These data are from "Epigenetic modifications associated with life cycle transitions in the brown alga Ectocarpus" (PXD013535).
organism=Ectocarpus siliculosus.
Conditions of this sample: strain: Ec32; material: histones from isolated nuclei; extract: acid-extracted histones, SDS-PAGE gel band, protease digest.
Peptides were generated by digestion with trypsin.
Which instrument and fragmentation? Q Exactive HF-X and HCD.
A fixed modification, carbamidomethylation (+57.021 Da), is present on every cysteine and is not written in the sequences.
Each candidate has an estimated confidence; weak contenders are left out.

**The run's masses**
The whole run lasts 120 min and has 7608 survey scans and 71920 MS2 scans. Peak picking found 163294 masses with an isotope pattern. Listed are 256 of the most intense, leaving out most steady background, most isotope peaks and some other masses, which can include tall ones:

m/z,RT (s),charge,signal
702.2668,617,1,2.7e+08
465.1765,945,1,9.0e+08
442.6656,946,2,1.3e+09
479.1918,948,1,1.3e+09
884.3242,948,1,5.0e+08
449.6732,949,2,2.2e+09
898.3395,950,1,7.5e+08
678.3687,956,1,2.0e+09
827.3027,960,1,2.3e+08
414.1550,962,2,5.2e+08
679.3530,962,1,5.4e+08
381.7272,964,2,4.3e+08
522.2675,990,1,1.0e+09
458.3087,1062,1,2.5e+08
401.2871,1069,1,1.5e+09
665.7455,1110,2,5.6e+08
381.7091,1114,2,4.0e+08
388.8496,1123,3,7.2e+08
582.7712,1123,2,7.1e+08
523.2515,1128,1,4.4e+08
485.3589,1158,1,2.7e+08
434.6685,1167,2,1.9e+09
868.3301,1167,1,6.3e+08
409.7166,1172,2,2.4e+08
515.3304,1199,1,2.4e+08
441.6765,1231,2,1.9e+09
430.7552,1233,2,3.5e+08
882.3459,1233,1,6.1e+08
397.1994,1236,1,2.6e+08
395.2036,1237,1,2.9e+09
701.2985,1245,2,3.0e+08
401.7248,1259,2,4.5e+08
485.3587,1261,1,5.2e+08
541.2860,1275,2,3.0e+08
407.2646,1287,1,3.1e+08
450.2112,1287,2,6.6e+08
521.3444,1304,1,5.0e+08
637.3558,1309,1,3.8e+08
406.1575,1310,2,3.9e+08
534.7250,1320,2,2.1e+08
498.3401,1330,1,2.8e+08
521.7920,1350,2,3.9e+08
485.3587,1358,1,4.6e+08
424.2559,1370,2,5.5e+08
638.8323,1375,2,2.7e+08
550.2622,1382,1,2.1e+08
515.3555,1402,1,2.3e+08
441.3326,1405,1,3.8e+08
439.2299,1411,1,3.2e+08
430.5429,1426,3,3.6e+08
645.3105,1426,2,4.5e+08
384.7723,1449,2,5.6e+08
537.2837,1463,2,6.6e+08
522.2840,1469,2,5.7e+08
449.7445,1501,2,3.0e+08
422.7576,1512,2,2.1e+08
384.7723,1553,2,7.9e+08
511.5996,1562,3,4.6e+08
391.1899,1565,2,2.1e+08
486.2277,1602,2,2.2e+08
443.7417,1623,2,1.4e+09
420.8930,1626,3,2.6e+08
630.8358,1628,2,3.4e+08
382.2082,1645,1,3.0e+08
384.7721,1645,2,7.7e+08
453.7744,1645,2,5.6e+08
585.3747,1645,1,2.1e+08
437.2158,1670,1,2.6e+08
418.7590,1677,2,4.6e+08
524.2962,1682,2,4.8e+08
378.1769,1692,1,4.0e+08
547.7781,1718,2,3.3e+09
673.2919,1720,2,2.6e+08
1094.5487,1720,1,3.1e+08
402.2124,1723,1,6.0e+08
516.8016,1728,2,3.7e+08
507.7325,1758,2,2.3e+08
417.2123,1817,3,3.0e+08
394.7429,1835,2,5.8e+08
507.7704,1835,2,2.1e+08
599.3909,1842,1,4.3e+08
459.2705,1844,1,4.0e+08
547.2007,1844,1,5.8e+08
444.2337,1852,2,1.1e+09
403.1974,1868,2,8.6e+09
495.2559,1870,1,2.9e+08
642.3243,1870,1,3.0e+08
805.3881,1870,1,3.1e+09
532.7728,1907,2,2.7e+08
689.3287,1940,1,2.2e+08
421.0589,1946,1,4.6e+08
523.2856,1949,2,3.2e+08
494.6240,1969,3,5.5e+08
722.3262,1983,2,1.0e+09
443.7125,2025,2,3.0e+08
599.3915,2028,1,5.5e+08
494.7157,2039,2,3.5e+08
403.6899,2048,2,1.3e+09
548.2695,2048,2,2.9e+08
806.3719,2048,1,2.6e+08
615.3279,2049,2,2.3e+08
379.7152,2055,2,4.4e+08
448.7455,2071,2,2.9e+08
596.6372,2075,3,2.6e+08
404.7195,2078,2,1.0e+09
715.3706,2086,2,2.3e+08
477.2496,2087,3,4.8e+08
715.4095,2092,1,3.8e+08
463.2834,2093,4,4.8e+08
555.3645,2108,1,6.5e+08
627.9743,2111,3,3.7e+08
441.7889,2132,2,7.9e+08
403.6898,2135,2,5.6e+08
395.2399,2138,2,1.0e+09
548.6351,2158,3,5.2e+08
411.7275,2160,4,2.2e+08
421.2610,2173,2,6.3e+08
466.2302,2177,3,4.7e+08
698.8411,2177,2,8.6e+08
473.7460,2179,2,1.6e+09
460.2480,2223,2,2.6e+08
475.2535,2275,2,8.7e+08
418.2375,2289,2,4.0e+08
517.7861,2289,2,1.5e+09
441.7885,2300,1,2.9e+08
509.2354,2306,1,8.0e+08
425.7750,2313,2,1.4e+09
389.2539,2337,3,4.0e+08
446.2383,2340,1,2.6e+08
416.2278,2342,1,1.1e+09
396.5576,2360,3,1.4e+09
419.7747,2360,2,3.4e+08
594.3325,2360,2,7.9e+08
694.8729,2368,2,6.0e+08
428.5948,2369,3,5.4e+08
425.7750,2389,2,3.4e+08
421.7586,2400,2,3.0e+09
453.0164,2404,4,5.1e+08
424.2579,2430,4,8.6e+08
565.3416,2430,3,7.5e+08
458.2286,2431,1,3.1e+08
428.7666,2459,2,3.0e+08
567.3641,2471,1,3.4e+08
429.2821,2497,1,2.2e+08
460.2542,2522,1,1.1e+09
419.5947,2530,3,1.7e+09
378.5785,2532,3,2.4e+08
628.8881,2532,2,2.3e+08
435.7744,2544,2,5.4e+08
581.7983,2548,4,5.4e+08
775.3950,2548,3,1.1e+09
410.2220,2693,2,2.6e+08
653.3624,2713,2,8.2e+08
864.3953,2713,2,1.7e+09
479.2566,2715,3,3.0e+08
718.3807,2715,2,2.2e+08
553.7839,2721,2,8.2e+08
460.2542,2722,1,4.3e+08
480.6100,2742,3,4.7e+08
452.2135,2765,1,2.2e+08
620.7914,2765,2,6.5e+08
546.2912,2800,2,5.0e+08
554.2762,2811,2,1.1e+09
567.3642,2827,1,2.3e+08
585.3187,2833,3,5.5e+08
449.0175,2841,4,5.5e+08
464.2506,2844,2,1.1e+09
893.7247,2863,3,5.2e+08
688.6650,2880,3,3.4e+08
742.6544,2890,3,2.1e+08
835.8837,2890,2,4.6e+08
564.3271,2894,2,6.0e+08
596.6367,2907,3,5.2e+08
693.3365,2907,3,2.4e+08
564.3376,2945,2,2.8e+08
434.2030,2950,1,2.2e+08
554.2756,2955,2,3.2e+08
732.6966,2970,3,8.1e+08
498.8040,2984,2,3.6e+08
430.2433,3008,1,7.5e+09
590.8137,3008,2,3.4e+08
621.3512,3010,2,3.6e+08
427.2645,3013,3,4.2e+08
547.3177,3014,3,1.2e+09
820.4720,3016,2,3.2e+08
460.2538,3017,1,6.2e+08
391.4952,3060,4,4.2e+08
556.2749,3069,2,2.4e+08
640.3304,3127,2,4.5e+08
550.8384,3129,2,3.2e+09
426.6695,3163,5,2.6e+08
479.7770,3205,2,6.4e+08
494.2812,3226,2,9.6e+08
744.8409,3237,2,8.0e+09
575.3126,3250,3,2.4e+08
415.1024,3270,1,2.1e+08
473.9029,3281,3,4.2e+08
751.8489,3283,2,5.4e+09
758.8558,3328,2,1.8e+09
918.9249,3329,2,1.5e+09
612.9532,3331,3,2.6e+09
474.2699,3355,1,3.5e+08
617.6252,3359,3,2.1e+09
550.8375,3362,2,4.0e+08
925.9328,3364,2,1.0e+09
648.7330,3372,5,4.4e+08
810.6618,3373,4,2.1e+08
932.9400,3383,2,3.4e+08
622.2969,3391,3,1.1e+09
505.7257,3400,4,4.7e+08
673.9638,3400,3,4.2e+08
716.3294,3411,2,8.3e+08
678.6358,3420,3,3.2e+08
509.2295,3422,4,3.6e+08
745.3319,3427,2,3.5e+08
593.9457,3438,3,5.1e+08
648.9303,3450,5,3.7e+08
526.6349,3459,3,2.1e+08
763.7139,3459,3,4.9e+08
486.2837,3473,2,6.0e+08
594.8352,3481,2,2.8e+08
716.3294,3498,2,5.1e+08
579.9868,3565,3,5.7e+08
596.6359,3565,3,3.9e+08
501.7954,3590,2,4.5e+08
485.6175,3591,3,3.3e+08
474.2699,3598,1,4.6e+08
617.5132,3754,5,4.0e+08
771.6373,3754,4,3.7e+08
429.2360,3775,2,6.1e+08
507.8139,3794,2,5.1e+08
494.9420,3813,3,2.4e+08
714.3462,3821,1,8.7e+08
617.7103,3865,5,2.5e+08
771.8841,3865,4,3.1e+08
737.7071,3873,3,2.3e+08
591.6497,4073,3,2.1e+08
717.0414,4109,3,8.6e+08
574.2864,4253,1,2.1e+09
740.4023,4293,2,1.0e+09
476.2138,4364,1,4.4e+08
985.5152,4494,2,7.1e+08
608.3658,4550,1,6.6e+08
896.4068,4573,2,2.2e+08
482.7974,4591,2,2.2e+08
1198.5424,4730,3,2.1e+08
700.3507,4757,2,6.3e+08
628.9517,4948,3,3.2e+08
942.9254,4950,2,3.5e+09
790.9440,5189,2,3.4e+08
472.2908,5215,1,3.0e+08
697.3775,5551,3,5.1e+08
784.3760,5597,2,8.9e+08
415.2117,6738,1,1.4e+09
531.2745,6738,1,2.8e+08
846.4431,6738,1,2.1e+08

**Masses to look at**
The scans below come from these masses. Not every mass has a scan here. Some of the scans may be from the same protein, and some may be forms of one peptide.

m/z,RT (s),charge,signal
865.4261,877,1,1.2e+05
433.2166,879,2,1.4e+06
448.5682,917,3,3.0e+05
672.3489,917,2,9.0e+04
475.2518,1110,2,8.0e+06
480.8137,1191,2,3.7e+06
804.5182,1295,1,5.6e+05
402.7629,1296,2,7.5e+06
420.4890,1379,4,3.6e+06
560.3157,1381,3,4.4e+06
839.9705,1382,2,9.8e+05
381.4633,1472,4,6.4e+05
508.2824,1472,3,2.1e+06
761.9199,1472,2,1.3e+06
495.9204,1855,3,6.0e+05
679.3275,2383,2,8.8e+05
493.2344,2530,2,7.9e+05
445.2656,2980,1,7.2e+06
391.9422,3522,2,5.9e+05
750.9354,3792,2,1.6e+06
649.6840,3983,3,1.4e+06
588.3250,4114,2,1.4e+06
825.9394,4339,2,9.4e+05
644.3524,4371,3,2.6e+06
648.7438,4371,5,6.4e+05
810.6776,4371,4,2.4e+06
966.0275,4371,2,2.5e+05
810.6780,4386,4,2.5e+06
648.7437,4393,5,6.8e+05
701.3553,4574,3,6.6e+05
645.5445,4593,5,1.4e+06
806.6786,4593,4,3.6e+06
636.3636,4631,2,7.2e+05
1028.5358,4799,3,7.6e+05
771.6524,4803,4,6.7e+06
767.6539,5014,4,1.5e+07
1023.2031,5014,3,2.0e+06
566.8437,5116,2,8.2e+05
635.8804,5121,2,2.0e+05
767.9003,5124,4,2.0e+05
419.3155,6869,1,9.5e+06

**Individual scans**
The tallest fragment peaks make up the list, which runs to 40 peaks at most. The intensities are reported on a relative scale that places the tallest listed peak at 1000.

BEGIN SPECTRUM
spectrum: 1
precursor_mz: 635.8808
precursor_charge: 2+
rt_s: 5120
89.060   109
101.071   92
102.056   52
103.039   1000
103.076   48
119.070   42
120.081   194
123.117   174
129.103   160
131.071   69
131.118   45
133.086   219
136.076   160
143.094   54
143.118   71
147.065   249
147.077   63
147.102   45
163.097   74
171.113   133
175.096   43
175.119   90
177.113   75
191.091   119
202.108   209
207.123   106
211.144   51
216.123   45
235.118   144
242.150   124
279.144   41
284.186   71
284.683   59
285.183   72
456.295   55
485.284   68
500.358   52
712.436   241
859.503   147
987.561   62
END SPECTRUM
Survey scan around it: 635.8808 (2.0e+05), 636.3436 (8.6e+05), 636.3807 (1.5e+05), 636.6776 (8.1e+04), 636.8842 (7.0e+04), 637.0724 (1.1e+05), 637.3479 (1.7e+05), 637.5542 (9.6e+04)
First choice: VALQFPDVLLR
Probability correct: 99%
Source protein: 2-(3-amino-3-carboxypropyl)histidine synthase (Esi_0034_0065, D7FY72)
Peak labels: Q immonium 101.071, F immonium 120.081, a2 143.118, b2 171.113, y1 175.119, y8-H2O++ 485.284, y4 500.358, y6 712.436, y7 859.503, y8 987.561

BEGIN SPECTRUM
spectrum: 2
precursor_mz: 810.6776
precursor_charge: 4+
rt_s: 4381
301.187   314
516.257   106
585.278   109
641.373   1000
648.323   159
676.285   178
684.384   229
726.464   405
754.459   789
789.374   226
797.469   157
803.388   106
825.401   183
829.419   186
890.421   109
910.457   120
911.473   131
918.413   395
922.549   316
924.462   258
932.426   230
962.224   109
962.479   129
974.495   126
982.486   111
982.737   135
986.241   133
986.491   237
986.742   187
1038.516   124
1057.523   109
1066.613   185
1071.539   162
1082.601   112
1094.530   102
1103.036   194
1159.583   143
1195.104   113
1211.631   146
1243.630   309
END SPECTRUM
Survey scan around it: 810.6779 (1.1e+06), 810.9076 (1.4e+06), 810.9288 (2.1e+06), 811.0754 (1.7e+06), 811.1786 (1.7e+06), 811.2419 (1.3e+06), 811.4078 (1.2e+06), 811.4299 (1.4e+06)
First choice: RIGVTNIPAIEEVNM(ox)FKNDGEVIHFVGPK
Probability correct: 90%
Source protein: Nascent polypeptide-associated complex subunit beta (Esi_0063_0123, D7G5C4)
Peak labels: y3 301.187, b6 641.373, y6 684.384, a7 726.464, b7 754.459, y7 797.469, y22+++ 829.419, b9 922.549, y16++ 924.462, y18++ 1038.516, y10 1082.601, y19-NH3++ 1094.530, y19++ 1103.036, y20++ 1159.583, y21++ 1195.104, y22-CH4SO++ 1211.631, y22++ 1243.630

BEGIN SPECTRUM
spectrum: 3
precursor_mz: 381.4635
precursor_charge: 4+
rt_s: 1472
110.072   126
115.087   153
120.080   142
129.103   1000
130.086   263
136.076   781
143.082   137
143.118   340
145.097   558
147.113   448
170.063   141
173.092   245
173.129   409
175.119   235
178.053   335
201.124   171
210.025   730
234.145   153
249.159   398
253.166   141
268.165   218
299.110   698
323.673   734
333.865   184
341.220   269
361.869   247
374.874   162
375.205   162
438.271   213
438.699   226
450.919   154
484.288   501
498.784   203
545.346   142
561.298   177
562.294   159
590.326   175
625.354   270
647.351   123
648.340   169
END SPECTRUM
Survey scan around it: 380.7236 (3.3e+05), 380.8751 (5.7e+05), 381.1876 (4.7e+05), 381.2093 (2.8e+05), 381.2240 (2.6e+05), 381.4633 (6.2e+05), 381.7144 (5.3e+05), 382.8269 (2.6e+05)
First choice: TATSDDKKLTTTLK
Probability correct: 60%
Source protein: Nascent polypeptide-associated complex subunit beta (Esi_0063_0123, D7G5C4), if the peptide is right
Peak labels: y1-H2O 129.103, y1-NH3 130.086, a2 145.097, y1 147.113, b2 173.092, y12+++ 450.919, y11++ 625.354

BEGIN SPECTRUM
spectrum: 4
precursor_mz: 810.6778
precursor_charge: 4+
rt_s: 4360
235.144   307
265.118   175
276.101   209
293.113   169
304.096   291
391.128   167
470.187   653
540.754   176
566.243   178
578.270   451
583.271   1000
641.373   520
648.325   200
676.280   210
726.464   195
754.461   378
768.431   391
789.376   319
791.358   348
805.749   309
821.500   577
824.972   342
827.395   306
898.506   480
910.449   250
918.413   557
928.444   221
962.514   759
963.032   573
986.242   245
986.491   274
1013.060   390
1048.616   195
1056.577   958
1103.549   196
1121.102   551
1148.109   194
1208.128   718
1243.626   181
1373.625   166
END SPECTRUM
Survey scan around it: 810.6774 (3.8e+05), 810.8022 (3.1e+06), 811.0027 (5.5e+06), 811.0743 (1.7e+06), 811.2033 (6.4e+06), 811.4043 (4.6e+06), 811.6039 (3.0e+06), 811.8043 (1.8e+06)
Same precursor as scan 2 and at about the same time. Shared peaks include scan 2's b6, b7 and y22++.
First choice: RIGVTNIPAIEEVNM(ox)FKNDGEVIHFVGPK
Probability correct: 60%
Source protein: Nascent polypeptide-associated complex subunit beta (Esi_0063_0123, D7G5C4), if the peptide is right
Peak labels: b6 641.373, a7 726.464, b7 754.461, y22++ 1243.626

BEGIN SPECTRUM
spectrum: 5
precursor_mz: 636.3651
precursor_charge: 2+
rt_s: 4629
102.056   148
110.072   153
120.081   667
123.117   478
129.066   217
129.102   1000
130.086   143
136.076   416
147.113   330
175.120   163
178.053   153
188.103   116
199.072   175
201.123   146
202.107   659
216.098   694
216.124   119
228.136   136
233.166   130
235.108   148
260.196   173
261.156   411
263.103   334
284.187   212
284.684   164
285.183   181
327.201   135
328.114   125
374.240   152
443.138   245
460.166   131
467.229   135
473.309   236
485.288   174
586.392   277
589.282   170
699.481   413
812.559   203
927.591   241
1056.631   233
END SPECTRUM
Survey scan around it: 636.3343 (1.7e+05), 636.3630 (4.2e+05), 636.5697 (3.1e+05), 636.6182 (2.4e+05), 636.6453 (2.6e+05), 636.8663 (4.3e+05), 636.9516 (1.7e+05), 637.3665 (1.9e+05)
First choice: TNEDILLNVLK
Probability correct: 99%
Source protein: Ankyrin 2,3/unc44 (Esi_0091_0067, D7G8Q9)
Peak labels: E immonium 102.056, y1-H2O 129.102, y1-NH3 130.086, y1 147.113, a2 188.103, b2-NH3 199.072, b2 216.098, y2 260.196, y5-NH3++ 285.183, int(LNV) 327.201, b3-NH3 328.114, b4-NH3 443.138, b4 460.166, y4 473.309, y5 586.392, y6 699.481, y7 812.559, y8 927.591, y9 1056.631

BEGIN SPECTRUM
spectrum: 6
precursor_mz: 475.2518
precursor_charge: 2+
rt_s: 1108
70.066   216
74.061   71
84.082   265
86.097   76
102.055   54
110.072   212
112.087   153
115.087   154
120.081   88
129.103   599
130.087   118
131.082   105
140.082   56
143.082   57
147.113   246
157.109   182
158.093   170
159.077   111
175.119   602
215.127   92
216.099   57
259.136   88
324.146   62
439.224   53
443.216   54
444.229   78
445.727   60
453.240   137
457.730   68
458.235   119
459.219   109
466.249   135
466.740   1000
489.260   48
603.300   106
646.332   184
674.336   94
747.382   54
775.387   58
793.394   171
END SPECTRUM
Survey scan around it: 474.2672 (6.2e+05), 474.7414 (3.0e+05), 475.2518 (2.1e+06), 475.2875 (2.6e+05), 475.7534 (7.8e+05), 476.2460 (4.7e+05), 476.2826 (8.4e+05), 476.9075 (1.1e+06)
First choice: RFGGANATR
Probability correct: 99%
Source protein: Nascent polypeptide-associated complex subunit beta (Esi_0063_0123, D7G5C4)
Peak labels: T immonium 74.061, R-NH3 immonium 112.087, F immonium 120.081, y1-H2O 157.109, y1-NH3 158.093, y1 175.119, y2-NH3 259.136, y4-NH3 444.229, precursor-H2O++ 466.249, precursor-NH3++ 466.740, b5 489.260, b6 603.300, y7 646.332, b7 674.336, b8 775.387, y8 793.394

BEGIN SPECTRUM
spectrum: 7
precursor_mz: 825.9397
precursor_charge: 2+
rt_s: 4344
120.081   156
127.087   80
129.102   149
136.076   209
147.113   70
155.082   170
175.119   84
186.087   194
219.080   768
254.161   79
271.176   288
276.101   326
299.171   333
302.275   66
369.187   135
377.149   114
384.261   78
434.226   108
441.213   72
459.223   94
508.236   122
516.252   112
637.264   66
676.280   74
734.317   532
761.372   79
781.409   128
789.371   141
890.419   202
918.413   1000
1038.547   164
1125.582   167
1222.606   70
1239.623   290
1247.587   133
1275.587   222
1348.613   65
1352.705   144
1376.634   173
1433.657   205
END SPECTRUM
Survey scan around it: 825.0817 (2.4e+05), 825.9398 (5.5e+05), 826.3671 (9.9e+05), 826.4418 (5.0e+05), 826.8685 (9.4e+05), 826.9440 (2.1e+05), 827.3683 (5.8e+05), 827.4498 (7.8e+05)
First choice: GGAILNSGSISFLSEAK
Probability correct: 99%
Source protein: Polymorphic outer membrane protein (Esi_0064_0066, D8LRB1)
Peak labels: F immonium 120.081, y1-H2O 129.102, y1 147.113, b3 186.087, a4 271.176, b4 299.171, y4 434.226, y7 781.409, y10 1038.547, y11 1125.582, y12-NH3 1222.606, y12 1239.623, y13 1352.705

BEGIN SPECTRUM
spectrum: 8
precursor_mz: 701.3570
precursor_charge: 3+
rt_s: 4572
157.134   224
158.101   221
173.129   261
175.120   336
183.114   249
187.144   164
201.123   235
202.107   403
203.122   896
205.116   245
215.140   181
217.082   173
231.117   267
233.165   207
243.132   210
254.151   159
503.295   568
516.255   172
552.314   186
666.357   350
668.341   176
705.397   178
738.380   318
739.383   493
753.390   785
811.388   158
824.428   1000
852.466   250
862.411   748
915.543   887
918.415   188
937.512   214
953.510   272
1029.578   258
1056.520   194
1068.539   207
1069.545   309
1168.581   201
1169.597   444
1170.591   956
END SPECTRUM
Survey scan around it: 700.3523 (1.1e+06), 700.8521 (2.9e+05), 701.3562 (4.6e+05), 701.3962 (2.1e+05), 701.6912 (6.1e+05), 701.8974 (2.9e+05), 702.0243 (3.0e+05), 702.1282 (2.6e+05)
First choice: YKDGVMLAADTLASYGSLAR
Probability correct: 90%
Source protein: Proteasome subunit beta (Psb4, D8LRR1)
Peak labels: y1 175.120, y5 503.295, y6 666.357, y7 753.390, y8 824.428, y9 937.512

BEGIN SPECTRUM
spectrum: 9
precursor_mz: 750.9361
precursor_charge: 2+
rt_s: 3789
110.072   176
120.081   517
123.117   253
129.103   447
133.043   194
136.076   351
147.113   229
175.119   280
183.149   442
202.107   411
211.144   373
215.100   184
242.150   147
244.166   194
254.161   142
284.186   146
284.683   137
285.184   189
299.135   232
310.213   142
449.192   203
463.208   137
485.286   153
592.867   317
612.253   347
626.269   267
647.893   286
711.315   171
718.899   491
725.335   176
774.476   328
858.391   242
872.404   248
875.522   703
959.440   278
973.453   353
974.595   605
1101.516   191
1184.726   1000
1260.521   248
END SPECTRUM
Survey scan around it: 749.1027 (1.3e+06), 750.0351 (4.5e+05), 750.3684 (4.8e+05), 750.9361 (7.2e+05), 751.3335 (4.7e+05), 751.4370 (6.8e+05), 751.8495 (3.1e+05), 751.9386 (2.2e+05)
First choice: TSQPIVTGTSVLGIK
Probability correct: 90%
Source protein: Proteasome subunit beta (Psb4, D8LRR1)
Peak labels: y1-H2O 129.103, y1 147.113, b3-H2O 299.135, int(PIV) 310.213, y12++ 592.867, y13-H2O++ 647.893, y8 774.476, y9 875.522, y10 974.595, y12 1184.726

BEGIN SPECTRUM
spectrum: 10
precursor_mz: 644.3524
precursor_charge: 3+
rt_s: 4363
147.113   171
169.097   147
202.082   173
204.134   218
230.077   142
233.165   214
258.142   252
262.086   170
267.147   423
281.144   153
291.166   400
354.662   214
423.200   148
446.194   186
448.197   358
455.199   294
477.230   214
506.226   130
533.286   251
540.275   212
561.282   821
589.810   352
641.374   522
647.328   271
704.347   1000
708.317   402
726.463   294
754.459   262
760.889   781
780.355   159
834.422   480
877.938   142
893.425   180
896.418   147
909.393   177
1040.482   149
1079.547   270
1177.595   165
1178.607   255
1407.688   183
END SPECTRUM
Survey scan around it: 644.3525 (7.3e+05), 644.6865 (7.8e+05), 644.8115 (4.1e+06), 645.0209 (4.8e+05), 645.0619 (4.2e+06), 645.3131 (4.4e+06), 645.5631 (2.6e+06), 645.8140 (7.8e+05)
First choice: RIGVTNIPAIEEVNMFK
Probability correct: 90%
Source protein: Nascent polypeptide-associated complex subunit beta (Esi_0063_0123, D7G5C4)
Peak labels: y1 147.113, b6 641.374, a7 726.463, b7 754.459, y7 896.418, y10 1177.595
Further peaks fit a co-eluting peptide: RGM(ox)SIM(ox)NSFINDVFERVAGESGK, charge 4, m/z 644.81; its peaks: y2 204.134, y3 291.166, b4 448.197, y5 477.230, b5 561.282, b6 708.317, b8 909.393, y10 1079.547, y13 1407.688

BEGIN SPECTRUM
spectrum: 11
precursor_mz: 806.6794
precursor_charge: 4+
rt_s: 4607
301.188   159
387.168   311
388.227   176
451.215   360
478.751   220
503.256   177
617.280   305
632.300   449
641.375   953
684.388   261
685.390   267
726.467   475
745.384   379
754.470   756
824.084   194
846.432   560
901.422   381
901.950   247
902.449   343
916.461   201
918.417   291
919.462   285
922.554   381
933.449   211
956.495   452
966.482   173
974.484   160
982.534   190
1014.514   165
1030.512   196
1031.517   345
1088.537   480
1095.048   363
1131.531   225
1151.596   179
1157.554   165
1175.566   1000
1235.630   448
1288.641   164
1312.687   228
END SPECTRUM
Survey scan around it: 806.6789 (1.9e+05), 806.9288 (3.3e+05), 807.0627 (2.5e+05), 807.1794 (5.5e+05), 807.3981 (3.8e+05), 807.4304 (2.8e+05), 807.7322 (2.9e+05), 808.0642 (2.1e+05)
Compared with scan 2, this peptide measures about 15.99 Da lighter. The peaks in common include that scan's b6, b7, b9, y3 and y6. Shifted by that mass, divided by the ion's charge: scan 2's y16++ to 916.461, y18++ to 1030.512, y19++ to 1095.048, y20++ to 1151.596, y22++ to 1235.630.
First choice: RIGVTNIPAIEEVNMFKNDGEVIHFVGPK
Probability correct: 90%
Source protein: Nascent polypeptide-associated complex subunit beta (Esi_0063_0123, D7G5C4)
Peak labels: y3 301.188, b6 641.375, y6 684.388, a7 726.467, b7 754.470, y22+++ 824.084, y16++ 916.461, b9 922.554, y26+++ 966.482, y18++ 1030.512, y19++ 1095.048, y20++ 1151.596, y22++ 1235.630

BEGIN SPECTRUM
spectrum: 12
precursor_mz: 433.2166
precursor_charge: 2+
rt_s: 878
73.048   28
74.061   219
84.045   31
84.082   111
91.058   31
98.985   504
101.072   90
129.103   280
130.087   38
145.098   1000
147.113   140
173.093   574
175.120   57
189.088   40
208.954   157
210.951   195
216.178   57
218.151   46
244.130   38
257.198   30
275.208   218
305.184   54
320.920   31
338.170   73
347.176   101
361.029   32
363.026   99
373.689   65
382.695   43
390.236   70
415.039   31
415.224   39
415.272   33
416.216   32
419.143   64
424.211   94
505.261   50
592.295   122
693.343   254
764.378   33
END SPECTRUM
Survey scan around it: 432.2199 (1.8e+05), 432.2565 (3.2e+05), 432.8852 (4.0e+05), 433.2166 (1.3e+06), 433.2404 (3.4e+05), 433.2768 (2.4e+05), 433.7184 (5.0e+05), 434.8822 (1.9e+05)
First choice: TATSDDKK
Probability correct: 99%
Source protein: Nascent polypeptide-associated complex subunit beta (Esi_0063_0123, D7G5C4)
Peak labels: a1 74.061, K-NH3 immonium 84.082, y1-H2O 129.103, y1-NH3 130.087, a2 145.098, y1 147.113, b2 173.093, int(TS) 189.088, y4-H2O++ 244.130, y2-H2O 257.198, y2 275.208, y6-H2O++ 338.170, y6++ 347.176, y7-H2O++ 373.689, y7++ 382.695, y3 390.236, int(TSDD) 419.143, precursor-H2O++ 424.211, y4 505.261, y5 592.295, y6 693.343, y7 764.378

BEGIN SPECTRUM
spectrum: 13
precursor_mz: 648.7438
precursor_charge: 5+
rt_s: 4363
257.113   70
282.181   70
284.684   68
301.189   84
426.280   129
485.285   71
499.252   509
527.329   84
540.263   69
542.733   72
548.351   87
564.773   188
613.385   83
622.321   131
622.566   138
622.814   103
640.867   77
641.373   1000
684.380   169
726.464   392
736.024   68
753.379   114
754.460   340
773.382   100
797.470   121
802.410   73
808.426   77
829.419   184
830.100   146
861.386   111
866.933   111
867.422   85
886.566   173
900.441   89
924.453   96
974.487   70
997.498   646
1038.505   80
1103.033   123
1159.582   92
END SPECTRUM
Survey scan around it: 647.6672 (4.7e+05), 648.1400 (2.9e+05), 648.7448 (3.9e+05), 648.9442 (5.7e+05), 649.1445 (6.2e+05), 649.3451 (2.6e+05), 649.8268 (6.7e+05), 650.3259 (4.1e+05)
The same neutral mass as scan 2, at another charge and at about the same time. Recurring here: that scan's y3, y6, y7, y16++, y18++, y19++, y20++ and y22+++.
First choice: RIGVTNIPAIEEVNM(ox)FKNDGEVIHFVGPK
Probability correct: 90%
Source protein: Nascent polypeptide-associated complex subunit beta (Esi_0063_0123, D7G5C4)
Peak labels: int(IPA) 282.181, y3 301.189, b4 426.280, b5 527.329, int(PAIEE) 540.263, b6 641.373, y6 684.380, a7 726.464, b7 754.460, y20+++ 773.382, y7 797.470, y22+++ 829.419, y15++ 867.422, y16++ 924.453, y18++ 1038.505, y19++ 1103.033, y20++ 1159.582

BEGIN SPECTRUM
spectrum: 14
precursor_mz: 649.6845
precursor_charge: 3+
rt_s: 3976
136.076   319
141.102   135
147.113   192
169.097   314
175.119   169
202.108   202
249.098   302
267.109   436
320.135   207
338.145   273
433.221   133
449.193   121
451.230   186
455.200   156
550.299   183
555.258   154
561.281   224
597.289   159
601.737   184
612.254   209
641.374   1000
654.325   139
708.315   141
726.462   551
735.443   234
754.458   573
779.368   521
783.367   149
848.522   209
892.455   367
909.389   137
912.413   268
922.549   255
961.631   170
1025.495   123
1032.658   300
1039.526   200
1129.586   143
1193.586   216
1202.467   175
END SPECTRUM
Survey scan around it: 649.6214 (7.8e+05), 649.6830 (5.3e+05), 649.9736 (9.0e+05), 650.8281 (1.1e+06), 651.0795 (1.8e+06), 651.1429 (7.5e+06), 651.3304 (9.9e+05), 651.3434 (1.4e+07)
Against scan 10, this peptide measures about 16.00 Da heavier. The peaks in common include scan 10's b6, b7 and y1. Moved by the same mass: scan 10's y7 to 912.413, y10 to 1193.586.
First choice: RIGVTNIPAIEEVNM(ox)FK
Probability correct: 99%
Source protein: Nascent polypeptide-associated complex subunit beta (Esi_0063_0123, D7G5C4)
Peak labels: y1 147.113, y4 555.258, y10++ 597.289, b6 641.374, y5 654.325, a7 726.462, b7 754.458, y6 783.367, b16-NH3++ 892.455, y7 912.413, b9 922.549, y8 1025.495, y10-CH4SO 1129.586, y10 1193.586
Further peaks fit a co-eluting peptide: RGM(ox)SIM(ox)NSFINDVFER, charge 3, m/z 649.97; its peaks: y1 175.119, y3 451.230, y4 550.299, b5 561.281, b6 708.315, y6 779.368, b8 909.389, y8 1039.526

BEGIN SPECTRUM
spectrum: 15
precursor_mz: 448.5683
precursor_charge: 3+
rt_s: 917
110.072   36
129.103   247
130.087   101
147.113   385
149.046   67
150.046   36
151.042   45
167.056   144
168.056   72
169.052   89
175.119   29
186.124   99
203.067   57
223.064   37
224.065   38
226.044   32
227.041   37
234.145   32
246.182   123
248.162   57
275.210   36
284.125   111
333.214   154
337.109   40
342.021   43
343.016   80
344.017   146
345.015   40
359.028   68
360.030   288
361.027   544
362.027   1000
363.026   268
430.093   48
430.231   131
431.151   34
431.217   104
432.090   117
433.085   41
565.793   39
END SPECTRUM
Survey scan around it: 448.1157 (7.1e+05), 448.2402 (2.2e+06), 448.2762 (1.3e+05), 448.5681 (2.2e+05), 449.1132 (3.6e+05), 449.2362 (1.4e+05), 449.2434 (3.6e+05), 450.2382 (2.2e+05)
First choice: NVHKTATSDDKK
Probability correct: 90%
Source protein: Nascent polypeptide-associated complex subunit beta (Esi_0063_0123, D7G5C4)
Peak labels: H immonium 110.072, y1-H2O 129.103, y1-NH3 130.087, y1 147.113, a2 186.124, y2 275.210, y10++ 565.793

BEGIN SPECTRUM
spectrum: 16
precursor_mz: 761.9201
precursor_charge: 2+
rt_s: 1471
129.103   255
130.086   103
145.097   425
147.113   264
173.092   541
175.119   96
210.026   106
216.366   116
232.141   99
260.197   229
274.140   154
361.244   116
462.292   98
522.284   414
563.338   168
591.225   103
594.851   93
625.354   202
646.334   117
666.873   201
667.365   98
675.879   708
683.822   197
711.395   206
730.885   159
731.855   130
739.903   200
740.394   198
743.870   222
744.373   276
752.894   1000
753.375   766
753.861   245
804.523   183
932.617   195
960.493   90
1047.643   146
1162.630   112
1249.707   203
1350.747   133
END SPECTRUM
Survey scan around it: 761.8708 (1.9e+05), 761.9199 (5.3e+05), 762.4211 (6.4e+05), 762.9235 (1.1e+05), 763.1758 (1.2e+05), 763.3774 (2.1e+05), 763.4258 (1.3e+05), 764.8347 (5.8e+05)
Relative to scan 12, the neutral mass is about 657.41 Da heavier. Shared peaks include scan 12's b2 and y1. Shifted by that mass, divided by the ion's charge: scan 12's y2 to 932.617 (y8 here), y3 to 1047.643 (y9 here), y5 to 1249.707 (y11 here), y6 to 1350.747 (y12 here), y6++ to 675.879 (y12++ here).
First choice: TATSDDKKLTTTLK
Probability correct: 99%
Source protein: Nascent polypeptide-associated complex subunit beta (Esi_0063_0123, D7G5C4)
Peak labels: y1-H2O 129.103, y1-NH3 130.086, a2 145.097, y1 147.113, b2 173.092, y2 260.197, b3 274.140, y3 361.244, y4 462.292, y5 563.338, b6 591.225, y11++ 625.354, y12-H2O++ 666.873, y12-NH3++ 667.365, y12++ 675.879, y13++ 711.395, y7 804.523, y8 932.617, b9 960.493, y9 1047.643, y11 1249.707, y12 1350.747

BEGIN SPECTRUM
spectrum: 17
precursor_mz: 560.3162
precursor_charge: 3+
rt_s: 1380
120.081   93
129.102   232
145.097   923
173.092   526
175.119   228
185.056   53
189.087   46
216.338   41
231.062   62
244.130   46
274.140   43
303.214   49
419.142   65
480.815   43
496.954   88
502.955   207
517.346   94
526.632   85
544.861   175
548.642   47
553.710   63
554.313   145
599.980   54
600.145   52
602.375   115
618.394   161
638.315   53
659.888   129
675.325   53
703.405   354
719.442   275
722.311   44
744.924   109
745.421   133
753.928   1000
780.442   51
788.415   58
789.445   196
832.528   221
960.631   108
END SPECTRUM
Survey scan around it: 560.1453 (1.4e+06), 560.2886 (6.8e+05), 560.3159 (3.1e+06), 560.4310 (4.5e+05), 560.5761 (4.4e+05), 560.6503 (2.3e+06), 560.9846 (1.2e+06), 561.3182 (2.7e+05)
Against scan 16, this peptide measures about 156.10 Da heavier. Shared peaks include that scan's b2 and b3. Moved by the same mass, divided by the ion's charge: scan 16's y1 to 303.214 (y2 here), y3 to 517.346 (y4 here), y4 to 618.394 (y5 here), y5 to 719.442 (y6 here), y11++ to 703.405 (y12++ here).
First choice: TATSDDKKLTTTLKR
Probability correct: 99%
Source protein: Nascent polypeptide-associated complex subunit beta (Esi_0063_0123, D7G5C4)
Peak labels: a2 145.097, b2 173.092, y1 175.119, int(TS) 189.087, int(DD) 231.062, int(DK) 244.130, b3 274.140, y2 303.214, int(TSDD) 419.142, y8++ 480.815, y13+++ 502.955, y4 517.346, y14+++ 526.632, y9++ 544.861, precursor-H2O+++ 554.313, y10++ 602.375, y5 618.394, y11++ 659.888, y12++ 703.405, y6 719.442, y13-H2O++ 744.924, y13-NH3++ 745.421, y13++ 753.928, y14-H2O++ 780.442, y14++ 789.445, y7 832.528

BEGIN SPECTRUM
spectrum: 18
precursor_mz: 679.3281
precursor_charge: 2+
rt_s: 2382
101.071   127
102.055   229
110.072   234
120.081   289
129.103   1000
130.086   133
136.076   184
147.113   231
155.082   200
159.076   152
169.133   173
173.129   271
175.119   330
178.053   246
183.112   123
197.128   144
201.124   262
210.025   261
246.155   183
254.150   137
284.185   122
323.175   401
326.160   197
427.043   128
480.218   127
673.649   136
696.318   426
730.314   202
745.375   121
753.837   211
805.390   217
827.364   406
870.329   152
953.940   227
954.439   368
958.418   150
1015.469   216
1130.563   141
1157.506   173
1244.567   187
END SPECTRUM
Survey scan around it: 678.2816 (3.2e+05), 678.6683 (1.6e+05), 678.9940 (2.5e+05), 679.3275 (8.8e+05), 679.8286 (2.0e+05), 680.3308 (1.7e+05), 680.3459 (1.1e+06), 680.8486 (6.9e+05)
First choice: WRPDLEEGEAR
Probability correct: 90%
Source protein: Proteasome subunit beta (Psb4, D8LRR1)
Peak labels: E immonium 102.055, y1 175.119, y2 246.155, b2-NH3 326.160, y9 1015.469

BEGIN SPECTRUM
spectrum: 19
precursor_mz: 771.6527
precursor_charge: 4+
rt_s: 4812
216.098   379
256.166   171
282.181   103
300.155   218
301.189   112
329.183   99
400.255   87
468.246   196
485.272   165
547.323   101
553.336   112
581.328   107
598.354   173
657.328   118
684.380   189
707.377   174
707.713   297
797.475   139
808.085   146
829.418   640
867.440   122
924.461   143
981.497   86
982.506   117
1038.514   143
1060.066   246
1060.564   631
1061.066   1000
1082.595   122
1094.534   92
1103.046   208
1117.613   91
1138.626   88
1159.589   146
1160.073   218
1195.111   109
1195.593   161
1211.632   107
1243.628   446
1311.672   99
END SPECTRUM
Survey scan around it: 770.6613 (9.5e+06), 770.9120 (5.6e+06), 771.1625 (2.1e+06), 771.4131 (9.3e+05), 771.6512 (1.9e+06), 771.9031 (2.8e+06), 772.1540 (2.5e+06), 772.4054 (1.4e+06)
Against scan 2, the neutral mass is about 156.10 Da lighter. Recurring here: that scan's y10, y16++, y18++, y19++, y20++, y21++, y22++ and y22+++. Shifted by that mass: that scan's b6 to 485.272 (b5 here), b7 to 598.354 (b6 here).
First choice: IGVTNIPAIEEVNM(ox)FKNDGEVIHFVGPK
Probability correct: 99%
Source protein: Nascent polypeptide-associated complex subunit beta (Esi_0063_0123, D7G5C4)
Peak labels: int(TN) 216.098, int(IPA) 282.181, y3 301.189, int(TNI) 329.183, y4 400.255, b5-NH3 468.246, b5 485.272, y5 547.323, b6-NH3 581.328, b6 598.354, y6 684.380, y7 797.475, y22+++ 829.418, y15++ 867.440, y16++ 924.461, y18++ 1038.514, y10 1082.595, b20++ 1094.534, y19++ 1103.046, y20++ 1159.589, y21++ 1195.111, y22-CH4SO++ 1211.632, y22++ 1243.628, y12 1311.672

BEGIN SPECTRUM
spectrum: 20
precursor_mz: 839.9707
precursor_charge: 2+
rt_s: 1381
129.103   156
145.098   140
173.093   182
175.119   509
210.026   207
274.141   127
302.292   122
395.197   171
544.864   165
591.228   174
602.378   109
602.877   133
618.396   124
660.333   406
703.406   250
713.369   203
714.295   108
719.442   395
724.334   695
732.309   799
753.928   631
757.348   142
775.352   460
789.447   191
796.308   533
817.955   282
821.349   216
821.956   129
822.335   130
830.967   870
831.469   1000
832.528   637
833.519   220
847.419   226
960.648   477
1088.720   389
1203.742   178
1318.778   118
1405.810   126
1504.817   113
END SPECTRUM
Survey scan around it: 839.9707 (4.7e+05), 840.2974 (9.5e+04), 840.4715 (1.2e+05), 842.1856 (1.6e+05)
The same neutral mass as scan 17, in a different charge state and at about the same time. Recurring here: that scan's y5, y6, y7, y9++, y10++, y12++, y13++ and y14++.
First choice: TATSDDKKLTTTLKR
Probability correct: 99%
Source protein: Nascent polypeptide-associated complex subunit beta (Esi_0063_0123, D7G5C4)
Peak labels: a2 145.098, b2 173.093, y1 175.119, b3 274.141, y9++ 544.864, b6 591.228, y10++ 602.378, y10++ isotope 602.877, y5 618.396, y12++ 703.406, y6 719.442, y13++ 753.928, y14++ 789.447, precursor-H2O++ 830.967, precursor-NH3++ 831.469, y7 832.528, b8 847.419, y9 1088.720, y10 1203.742, y11 1318.778, y12 1405.810, b14 1504.817

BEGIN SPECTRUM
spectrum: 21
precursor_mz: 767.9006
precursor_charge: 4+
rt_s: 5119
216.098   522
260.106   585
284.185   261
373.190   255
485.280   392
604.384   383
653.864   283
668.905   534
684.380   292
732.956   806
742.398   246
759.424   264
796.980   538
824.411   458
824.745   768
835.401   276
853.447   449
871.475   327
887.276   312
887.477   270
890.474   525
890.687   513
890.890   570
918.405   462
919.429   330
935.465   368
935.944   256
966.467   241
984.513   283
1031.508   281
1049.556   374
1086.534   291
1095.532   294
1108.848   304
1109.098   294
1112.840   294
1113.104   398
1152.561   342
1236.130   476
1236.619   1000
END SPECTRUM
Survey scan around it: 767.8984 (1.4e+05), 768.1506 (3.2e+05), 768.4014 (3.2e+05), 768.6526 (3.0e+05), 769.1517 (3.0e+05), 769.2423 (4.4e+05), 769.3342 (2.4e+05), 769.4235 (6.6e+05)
First choice: IGVTNIPAIEEVNMFKN(deam)DGEVIHFVGPK
Probability correct: 20%
Other contenders: IGVTNIPAIEEVN(deam)MFKNDGEVIHFVGPK [15%]
Positional isomers that this scan does not fully resolve.
Source protein: Nascent polypeptide-associated complex subunit beta (Esi_0063_0123, D7G5C4), if the peptide is right
Peak labels (first sequence): b5 485.280, y6 684.380, y22+++ 824.411, y22+++ isotope 824.745, y19-H2O++ 1086.534, y19++ 1095.532, y22++ 1236.130

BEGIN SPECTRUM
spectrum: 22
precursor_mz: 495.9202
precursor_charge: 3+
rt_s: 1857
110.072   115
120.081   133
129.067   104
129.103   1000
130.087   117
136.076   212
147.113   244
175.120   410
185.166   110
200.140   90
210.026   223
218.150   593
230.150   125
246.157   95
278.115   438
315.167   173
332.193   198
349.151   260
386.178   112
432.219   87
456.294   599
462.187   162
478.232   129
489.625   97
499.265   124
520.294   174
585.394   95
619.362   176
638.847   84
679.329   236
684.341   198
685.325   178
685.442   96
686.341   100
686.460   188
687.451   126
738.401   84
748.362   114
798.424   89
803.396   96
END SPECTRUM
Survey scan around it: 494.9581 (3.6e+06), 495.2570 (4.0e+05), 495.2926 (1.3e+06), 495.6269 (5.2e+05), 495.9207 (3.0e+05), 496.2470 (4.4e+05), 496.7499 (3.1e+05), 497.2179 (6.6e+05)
First choice: KWRPDLEEGEAR
Probability correct: 90%
Source protein: Proteasome subunit beta (Psb4, D8LRR1)
Peak labels: y1 175.120, y2 246.157, y4 432.219, y11++ 679.329, y7 803.396

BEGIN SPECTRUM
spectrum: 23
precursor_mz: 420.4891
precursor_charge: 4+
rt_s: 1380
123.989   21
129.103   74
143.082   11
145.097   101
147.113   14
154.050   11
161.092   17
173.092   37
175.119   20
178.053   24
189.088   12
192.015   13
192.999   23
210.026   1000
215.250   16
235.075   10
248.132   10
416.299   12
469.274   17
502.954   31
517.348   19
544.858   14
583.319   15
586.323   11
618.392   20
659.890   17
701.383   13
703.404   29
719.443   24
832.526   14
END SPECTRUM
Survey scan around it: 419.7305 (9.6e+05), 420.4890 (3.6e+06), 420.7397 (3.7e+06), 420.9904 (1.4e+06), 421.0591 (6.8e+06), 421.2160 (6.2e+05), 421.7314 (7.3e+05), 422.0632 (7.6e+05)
The same neutral mass as scan 20, in a different charge state and at about the same time. The peaks in common include scan 20's b2, y1, y5, y6, y7, y9++ and y12++.
First choice: TATSDDKKLTTTLKR
Probability correct: 99%
Source protein: Nascent polypeptide-associated complex subunit beta (Esi_0063_0123, D7G5C4)
Peak labels: a2 145.097, b2 173.092, y1 175.119, y3 416.299, y12+++ 469.274, y13+++ 502.954, y4 517.348, y9++ 544.858, y5 618.392, y11++ 659.890, y12++ 703.404, y6 719.443, y7 832.526

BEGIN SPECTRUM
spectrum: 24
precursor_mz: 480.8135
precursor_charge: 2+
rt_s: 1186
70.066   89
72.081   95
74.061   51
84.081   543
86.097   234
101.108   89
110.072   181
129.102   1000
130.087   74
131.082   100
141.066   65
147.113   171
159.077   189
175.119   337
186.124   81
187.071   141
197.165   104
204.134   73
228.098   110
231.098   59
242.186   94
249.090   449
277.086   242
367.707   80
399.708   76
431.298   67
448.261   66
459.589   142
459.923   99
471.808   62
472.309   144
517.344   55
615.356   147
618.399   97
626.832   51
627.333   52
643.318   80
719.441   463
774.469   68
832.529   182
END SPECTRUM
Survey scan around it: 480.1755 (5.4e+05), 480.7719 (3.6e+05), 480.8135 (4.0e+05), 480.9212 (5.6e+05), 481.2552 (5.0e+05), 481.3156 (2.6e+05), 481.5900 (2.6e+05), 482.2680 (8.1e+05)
Compared with scan 17, this peptide measures about 718.31 Da lighter. The peaks in common include scan 17's y1, y4, y5, y6 and y7.
First choice: KLTTTLKR
Probability correct: 90%
Source protein: Nascent polypeptide-associated complex subunit beta (Esi_0063_0123, D7G5C4)
Peak labels: T immonium 74.061, K-NH3 immonium 84.081, L/I immonium 86.097, a1 101.108, y1 175.119, b2 242.186, precursor-H2O++ 471.808, precursor-NH3++ 472.309, y4 517.344, y5 618.399, y6 719.441, y7 832.529

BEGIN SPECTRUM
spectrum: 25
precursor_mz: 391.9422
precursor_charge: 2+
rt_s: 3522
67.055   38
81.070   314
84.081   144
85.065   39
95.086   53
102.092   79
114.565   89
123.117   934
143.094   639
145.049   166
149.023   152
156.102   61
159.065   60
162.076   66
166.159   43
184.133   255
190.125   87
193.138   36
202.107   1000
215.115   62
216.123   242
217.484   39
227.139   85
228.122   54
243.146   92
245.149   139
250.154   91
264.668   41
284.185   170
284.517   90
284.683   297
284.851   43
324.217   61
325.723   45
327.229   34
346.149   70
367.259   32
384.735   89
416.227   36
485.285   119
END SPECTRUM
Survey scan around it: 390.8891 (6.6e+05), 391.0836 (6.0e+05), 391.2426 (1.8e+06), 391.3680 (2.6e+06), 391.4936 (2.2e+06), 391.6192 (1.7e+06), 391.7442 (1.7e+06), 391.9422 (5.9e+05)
First choice: no peptide assigned

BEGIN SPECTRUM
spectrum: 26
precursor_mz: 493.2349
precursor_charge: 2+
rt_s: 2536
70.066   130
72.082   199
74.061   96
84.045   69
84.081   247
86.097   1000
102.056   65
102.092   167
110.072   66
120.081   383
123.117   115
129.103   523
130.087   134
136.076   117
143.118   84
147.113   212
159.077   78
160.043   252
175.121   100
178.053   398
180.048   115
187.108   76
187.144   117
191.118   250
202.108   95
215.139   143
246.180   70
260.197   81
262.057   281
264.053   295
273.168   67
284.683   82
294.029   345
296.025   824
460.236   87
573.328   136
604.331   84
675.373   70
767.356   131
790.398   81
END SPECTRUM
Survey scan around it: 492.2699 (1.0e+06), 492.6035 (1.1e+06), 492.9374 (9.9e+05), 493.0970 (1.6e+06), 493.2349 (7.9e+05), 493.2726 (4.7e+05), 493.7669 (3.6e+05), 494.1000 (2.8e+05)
First choice: AFGVDYGEK
Probability correct: 90%
Source protein: Uncharacterized protein (Esi_0011_0107, D8LCN9)
Peak labels: V immonium 72.082, E-H2O immonium 84.045, K-NH3 immonium 84.081, E immonium 102.056, F immonium 120.081, y1-H2O 129.103, y1-NH3 130.087, Y immonium 136.076, y1 147.113, a2 191.118, y7 767.356

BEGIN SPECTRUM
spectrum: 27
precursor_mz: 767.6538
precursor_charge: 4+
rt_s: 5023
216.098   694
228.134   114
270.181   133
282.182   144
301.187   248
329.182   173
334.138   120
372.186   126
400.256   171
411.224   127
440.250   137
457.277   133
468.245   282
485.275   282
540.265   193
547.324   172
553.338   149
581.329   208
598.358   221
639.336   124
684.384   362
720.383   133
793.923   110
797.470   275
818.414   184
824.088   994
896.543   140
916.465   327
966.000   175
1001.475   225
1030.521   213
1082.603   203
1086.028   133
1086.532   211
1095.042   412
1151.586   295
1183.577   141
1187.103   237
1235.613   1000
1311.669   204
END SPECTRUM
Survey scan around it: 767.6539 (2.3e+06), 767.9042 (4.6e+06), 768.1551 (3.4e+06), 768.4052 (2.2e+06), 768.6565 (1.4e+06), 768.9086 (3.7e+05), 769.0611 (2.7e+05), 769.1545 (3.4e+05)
Compared with scan 19, this peptide measures about 16.00 Da lighter. Shared peaks include scan 19's b6, y3, y4, y5, y6, y7, y10 and y12. Moved by the same mass, divided by the ion's charge: scan 19's b20++ to 1086.532, y16++ to 916.465, y18++ to 1030.521, y19++ to 1095.042, y20++ to 1151.586.
First choice: IGVTNIPAIEEVNMFKNDGEVIHFVGPK
Probability correct: 99%
Source protein: Nascent polypeptide-associated complex subunit beta (Esi_0063_0123, D7G5C4)
Peak labels: int(TN) 216.098, int(NI) 228.134, b3 270.181, int(IPA) 282.182, y3 301.187, int(TNI) 329.182, int(GVTN) 372.186, y4 400.256, int(PAIE) 411.224, a5 457.277, b5-NH3 468.245, b5 485.275, int(PAIEE) 540.265, y5 547.324, b6-NH3 581.329, b6 598.358, int(PAIEEV) 639.336, y6 684.384, y13++ 720.383, y14++ 793.923, y7 797.470, y22+++ 824.088, y8 896.543, y16++ 916.465, y17++ 966.000, y18++ 1030.521, y10 1082.603, y19-H2O++ 1086.028, b20++ 1086.532, y19++ 1095.042, y20++ 1151.586, y21++ 1187.103, y12 1311.669

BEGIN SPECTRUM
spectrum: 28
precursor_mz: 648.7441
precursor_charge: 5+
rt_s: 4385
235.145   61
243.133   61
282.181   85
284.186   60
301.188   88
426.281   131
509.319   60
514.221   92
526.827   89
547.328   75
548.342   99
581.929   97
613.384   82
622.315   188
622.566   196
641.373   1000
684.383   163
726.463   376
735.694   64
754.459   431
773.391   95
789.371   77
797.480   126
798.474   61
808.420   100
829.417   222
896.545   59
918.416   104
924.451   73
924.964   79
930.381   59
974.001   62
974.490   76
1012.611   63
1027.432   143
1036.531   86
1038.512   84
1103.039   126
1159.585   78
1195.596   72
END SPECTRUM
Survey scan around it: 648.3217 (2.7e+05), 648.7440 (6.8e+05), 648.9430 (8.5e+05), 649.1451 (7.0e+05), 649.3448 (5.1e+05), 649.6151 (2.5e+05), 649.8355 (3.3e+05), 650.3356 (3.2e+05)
The same precursor as scan 13 and at about the same time. The peaks in common include scan 13's y6, y7, y16++, y18++, y19++, y20++, y20+++ and y22+++.
First choice: RIGVTNIPAIEEVNM(ox)FKNDGEVIHFVGPK
Probability correct: 90%
Source protein: Nascent polypeptide-associated complex subunit beta (Esi_0063_0123, D7G5C4)
Peak labels: int(IE) 243.133, int(IPA) 282.181, y3 301.188, b4 426.281, b5-H2O 509.319, y5 547.328, a6 613.384, b6 641.373, y6 684.383, a7 726.463, y19+++ 735.694, b7 754.459, y20+++ 773.391, y7 797.480, y22+++ 829.417, y8 896.545, y16++ 924.451, y17++ 974.001, y18++ 1038.512, y19++ 1103.039, y20++ 1159.585

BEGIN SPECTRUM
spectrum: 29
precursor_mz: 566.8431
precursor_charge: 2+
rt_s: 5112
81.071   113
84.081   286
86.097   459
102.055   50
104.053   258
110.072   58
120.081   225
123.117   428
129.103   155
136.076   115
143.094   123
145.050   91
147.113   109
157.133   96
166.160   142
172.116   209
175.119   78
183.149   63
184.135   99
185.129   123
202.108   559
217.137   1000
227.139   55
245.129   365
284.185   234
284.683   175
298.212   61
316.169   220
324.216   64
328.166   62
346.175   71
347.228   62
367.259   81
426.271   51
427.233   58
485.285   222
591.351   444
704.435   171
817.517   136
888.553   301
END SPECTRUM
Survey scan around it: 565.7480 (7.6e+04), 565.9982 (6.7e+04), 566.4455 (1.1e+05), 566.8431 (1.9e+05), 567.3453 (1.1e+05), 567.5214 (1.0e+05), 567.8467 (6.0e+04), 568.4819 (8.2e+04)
First choice: no peptide assigned

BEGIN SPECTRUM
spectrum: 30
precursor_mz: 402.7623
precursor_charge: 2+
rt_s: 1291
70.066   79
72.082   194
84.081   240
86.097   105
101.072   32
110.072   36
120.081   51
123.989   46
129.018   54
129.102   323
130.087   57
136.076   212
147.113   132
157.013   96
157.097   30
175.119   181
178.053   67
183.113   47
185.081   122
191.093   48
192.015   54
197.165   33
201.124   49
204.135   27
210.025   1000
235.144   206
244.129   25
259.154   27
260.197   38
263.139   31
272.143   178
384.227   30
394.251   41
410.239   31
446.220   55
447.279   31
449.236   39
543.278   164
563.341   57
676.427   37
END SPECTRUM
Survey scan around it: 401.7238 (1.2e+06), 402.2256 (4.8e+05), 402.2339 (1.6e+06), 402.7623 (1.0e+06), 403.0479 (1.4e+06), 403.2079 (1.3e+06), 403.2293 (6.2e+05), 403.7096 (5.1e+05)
Relative to scan 16, the neutral mass is about 718.32 Da lighter. Recurring here: scan 16's y1, y2 and y5.
First choice: KLTTTLK
Probability correct: 90%
Source protein: Nascent polypeptide-associated complex subunit beta (Esi_0063_0123, D7G5C4)
Peak labels: K-NH3 immonium 84.081, L/I immonium 86.097, y1-H2O 129.102, y1-NH3 130.087, y1 147.113, y2 260.197, precursor-NH3++ 394.251, y5 563.341, y6 676.427

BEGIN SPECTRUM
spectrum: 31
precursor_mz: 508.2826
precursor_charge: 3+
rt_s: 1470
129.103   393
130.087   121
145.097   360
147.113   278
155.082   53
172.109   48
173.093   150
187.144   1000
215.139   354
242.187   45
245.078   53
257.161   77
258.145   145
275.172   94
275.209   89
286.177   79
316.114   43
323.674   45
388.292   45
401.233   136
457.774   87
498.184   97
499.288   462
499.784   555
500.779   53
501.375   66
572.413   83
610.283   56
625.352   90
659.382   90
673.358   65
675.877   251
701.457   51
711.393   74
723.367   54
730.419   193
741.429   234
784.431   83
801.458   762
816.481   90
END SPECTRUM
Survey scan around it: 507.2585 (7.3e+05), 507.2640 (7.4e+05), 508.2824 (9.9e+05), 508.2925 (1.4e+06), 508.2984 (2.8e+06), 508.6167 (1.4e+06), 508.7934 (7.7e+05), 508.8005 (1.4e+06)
Same neutral mass as scan 16, in a different charge state and at about the same time. Shared peaks include scan 16's b2, y1, y11++, y12++ and y13++.
First choice: TATSDDKKLTTTLK
Probability correct: 90%
Source protein: Nascent polypeptide-associated complex subunit beta (Esi_0063_0123, D7G5C4)
Peak labels: y1-H2O 129.103, y1-NH3 130.087, a2 145.097, y1 147.113, b2-H2O 155.082, b2 173.093, y2-H2O 242.187, y11++ 625.352, y12++ 675.877, y13++ 711.393

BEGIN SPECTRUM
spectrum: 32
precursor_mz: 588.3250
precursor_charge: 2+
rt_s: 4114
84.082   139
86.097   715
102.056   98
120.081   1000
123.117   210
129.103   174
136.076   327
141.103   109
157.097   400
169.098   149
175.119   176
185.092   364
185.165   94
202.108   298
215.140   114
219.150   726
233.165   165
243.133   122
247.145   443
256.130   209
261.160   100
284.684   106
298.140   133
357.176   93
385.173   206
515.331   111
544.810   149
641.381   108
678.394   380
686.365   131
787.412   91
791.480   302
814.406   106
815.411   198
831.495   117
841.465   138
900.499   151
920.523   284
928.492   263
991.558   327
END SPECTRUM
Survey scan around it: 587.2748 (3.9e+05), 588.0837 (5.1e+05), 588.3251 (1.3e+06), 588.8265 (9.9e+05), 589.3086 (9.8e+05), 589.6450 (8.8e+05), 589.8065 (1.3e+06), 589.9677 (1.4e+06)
First choice: SPAEIYNLLR
Probability correct: 99%
Source protein: Proteasome subunit beta (Psb4, D8LRR1)
Peak labels: L/I immonium 86.097, E immonium 102.056, Y immonium 136.076, int(PA-CO) 141.103, a2 157.097, int(PA) 169.098, y1 175.119, b2 185.092, int(EI-CO) 215.140, int(EI) 243.133, b3 256.130, int(PAE) 298.140, a4 357.176, b4 385.173, y4 515.331, y9++ 544.810, y5 678.394, y6 791.480, y7 920.523, y8 991.558

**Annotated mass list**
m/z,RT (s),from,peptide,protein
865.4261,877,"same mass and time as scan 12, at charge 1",TATSDDKK,Nascent polypeptide-associated complex subunit beta (D7G5C4)
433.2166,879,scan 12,TATSDDKK,Nascent polypeptide-associated complex subunit beta (D7G5C4)
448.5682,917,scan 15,NVHKTATSDDKK,Nascent polypeptide-associated complex subunit beta (D7G5C4)
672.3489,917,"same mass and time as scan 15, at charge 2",NVHKTATSDDKK,Nascent polypeptide-associated complex subunit beta (D7G5C4)
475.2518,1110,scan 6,RFGGANATR,Nascent polypeptide-associated complex subunit beta (D7G5C4)
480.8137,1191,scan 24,KLTTTLKR,Nascent polypeptide-associated complex subunit beta (D7G5C4)
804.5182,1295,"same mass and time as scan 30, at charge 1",KLTTTLK,Nascent polypeptide-associated complex subunit beta (D7G5C4)
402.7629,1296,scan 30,KLTTTLK,Nascent polypeptide-associated complex subunit beta (D7G5C4)
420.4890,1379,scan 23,TATSDDKKLTTTLKR,Nascent polypeptide-associated complex subunit beta (D7G5C4)
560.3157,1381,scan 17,TATSDDKKLTTTLKR,Nascent polypeptide-associated complex subunit beta (D7G5C4)
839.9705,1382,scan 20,TATSDDKKLTTTLKR,Nascent polypeptide-associated complex subunit beta (D7G5C4)
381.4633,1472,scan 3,TATSDDKKLTTTLK (uncertain),"Nascent polypeptide-associated complex subunit beta (D7G5C4), if the peptide is right"
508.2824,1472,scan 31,TATSDDKKLTTTLK,Nascent polypeptide-associated complex subunit beta (D7G5C4)
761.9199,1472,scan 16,TATSDDKKLTTTLK,Nascent polypeptide-associated complex subunit beta (D7G5C4)
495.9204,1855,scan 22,KWRPDLEEGEAR,Psb4
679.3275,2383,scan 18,WRPDLEEGEAR,Psb4
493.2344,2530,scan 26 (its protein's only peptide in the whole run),AFGVDYGEK,Uncharacterized protein (D8LCN9) (rests on one peptide)
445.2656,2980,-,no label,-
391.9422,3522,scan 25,no label,-
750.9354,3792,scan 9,TSQPIVTGTSVLGIK,Psb4
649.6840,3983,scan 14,RIGVTNIPAIEEVNM(ox)FK,Nascent polypeptide-associated complex subunit beta (D7G5C4)
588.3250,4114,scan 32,SPAEIYNLLR,Psb4
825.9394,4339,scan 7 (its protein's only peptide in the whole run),GGAILNSGSISFLSEAK,Polymorphic outer membrane protein (D8LRB1) (rests on one peptide)
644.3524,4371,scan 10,RIGVTNIPAIEEVNMFK,Nascent polypeptide-associated complex subunit beta (D7G5C4)
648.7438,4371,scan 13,RIGVTNIPAIEEVNM(ox)FKNDGEVIHFVGPK,Nascent polypeptide-associated complex subunit beta (D7G5C4)
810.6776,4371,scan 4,RIGVTNIPAIEEVNM(ox)FKNDGEVIHFVGPK (uncertain),"Nascent polypeptide-associated complex subunit beta (D7G5C4), if the peptide is right"
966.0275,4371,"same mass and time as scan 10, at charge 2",RIGVTNIPAIEEVNMFK,Nascent polypeptide-associated complex subunit beta (D7G5C4)
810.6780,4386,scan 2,RIGVTNIPAIEEVNM(ox)FKNDGEVIHFVGPK,Nascent polypeptide-associated complex subunit beta (D7G5C4)
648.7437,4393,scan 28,RIGVTNIPAIEEVNM(ox)FKNDGEVIHFVGPK,Nascent polypeptide-associated complex subunit beta (D7G5C4)
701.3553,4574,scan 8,YKDGVMLAADTLASYGSLAR,Psb4
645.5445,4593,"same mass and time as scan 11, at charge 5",RIGVTNIPAIEEVNMFKNDGEVIHFVGPK,Nascent polypeptide-associated complex subunit beta (D7G5C4)
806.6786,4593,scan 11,RIGVTNIPAIEEVNMFKNDGEVIHFVGPK,Nascent polypeptide-associated complex subunit beta (D7G5C4)
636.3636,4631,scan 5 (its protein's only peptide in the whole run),TNEDILLNVLK,"Ankyrin 2,3/unc44 (D7G8Q9) (rests on one peptide)"
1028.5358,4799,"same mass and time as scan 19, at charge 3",IGVTNIPAIEEVNM(ox)FKNDGEVIHFVGPK,Nascent polypeptide-associated complex subunit beta (D7G5C4)
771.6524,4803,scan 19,IGVTNIPAIEEVNM(ox)FKNDGEVIHFVGPK,Nascent polypeptide-associated complex subunit beta (D7G5C4)
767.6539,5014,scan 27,IGVTNIPAIEEVNMFKNDGEVIHFVGPK,Nascent polypeptide-associated complex subunit beta (D7G5C4)
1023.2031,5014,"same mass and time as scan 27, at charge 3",IGVTNIPAIEEVNMFKNDGEVIHFVGPK,Nascent polypeptide-associated complex subunit beta (D7G5C4)
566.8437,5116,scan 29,no label,-
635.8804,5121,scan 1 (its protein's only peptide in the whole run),VALQFPDVLLR,2-(3-amino-3-carboxypropyl)histidine synthase (D7FY72) (rests on one peptide)
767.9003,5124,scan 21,IGVTNIPAIEEVNMFKN(deam)DGEVIHFVGPK (only a guess),"Nascent polypeptide-associated complex subunit beta (D7G5C4), if the peptide is right"
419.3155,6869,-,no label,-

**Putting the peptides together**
- Scans 2, 6, 10, 11, 12, 13, 14, 15, 16, 17, 19, 20, 23, 24, 27, 28, 30 and 31: 10 peptides of Nascent polypeptide-associated complex subunit beta (Esi_0063_0123, D7G5C4). These scans cover residues 11-19 and 29-75 of its 148 residues. Scans 3, 4 and 21 may belong here too.
- Scans 8, 9, 18, 22 and 32: 5 peptides of Proteasome subunit beta (Psb4, D8LRR1). These scans cover residues 27-61, 110-119 and 180-191 of its 252 residues.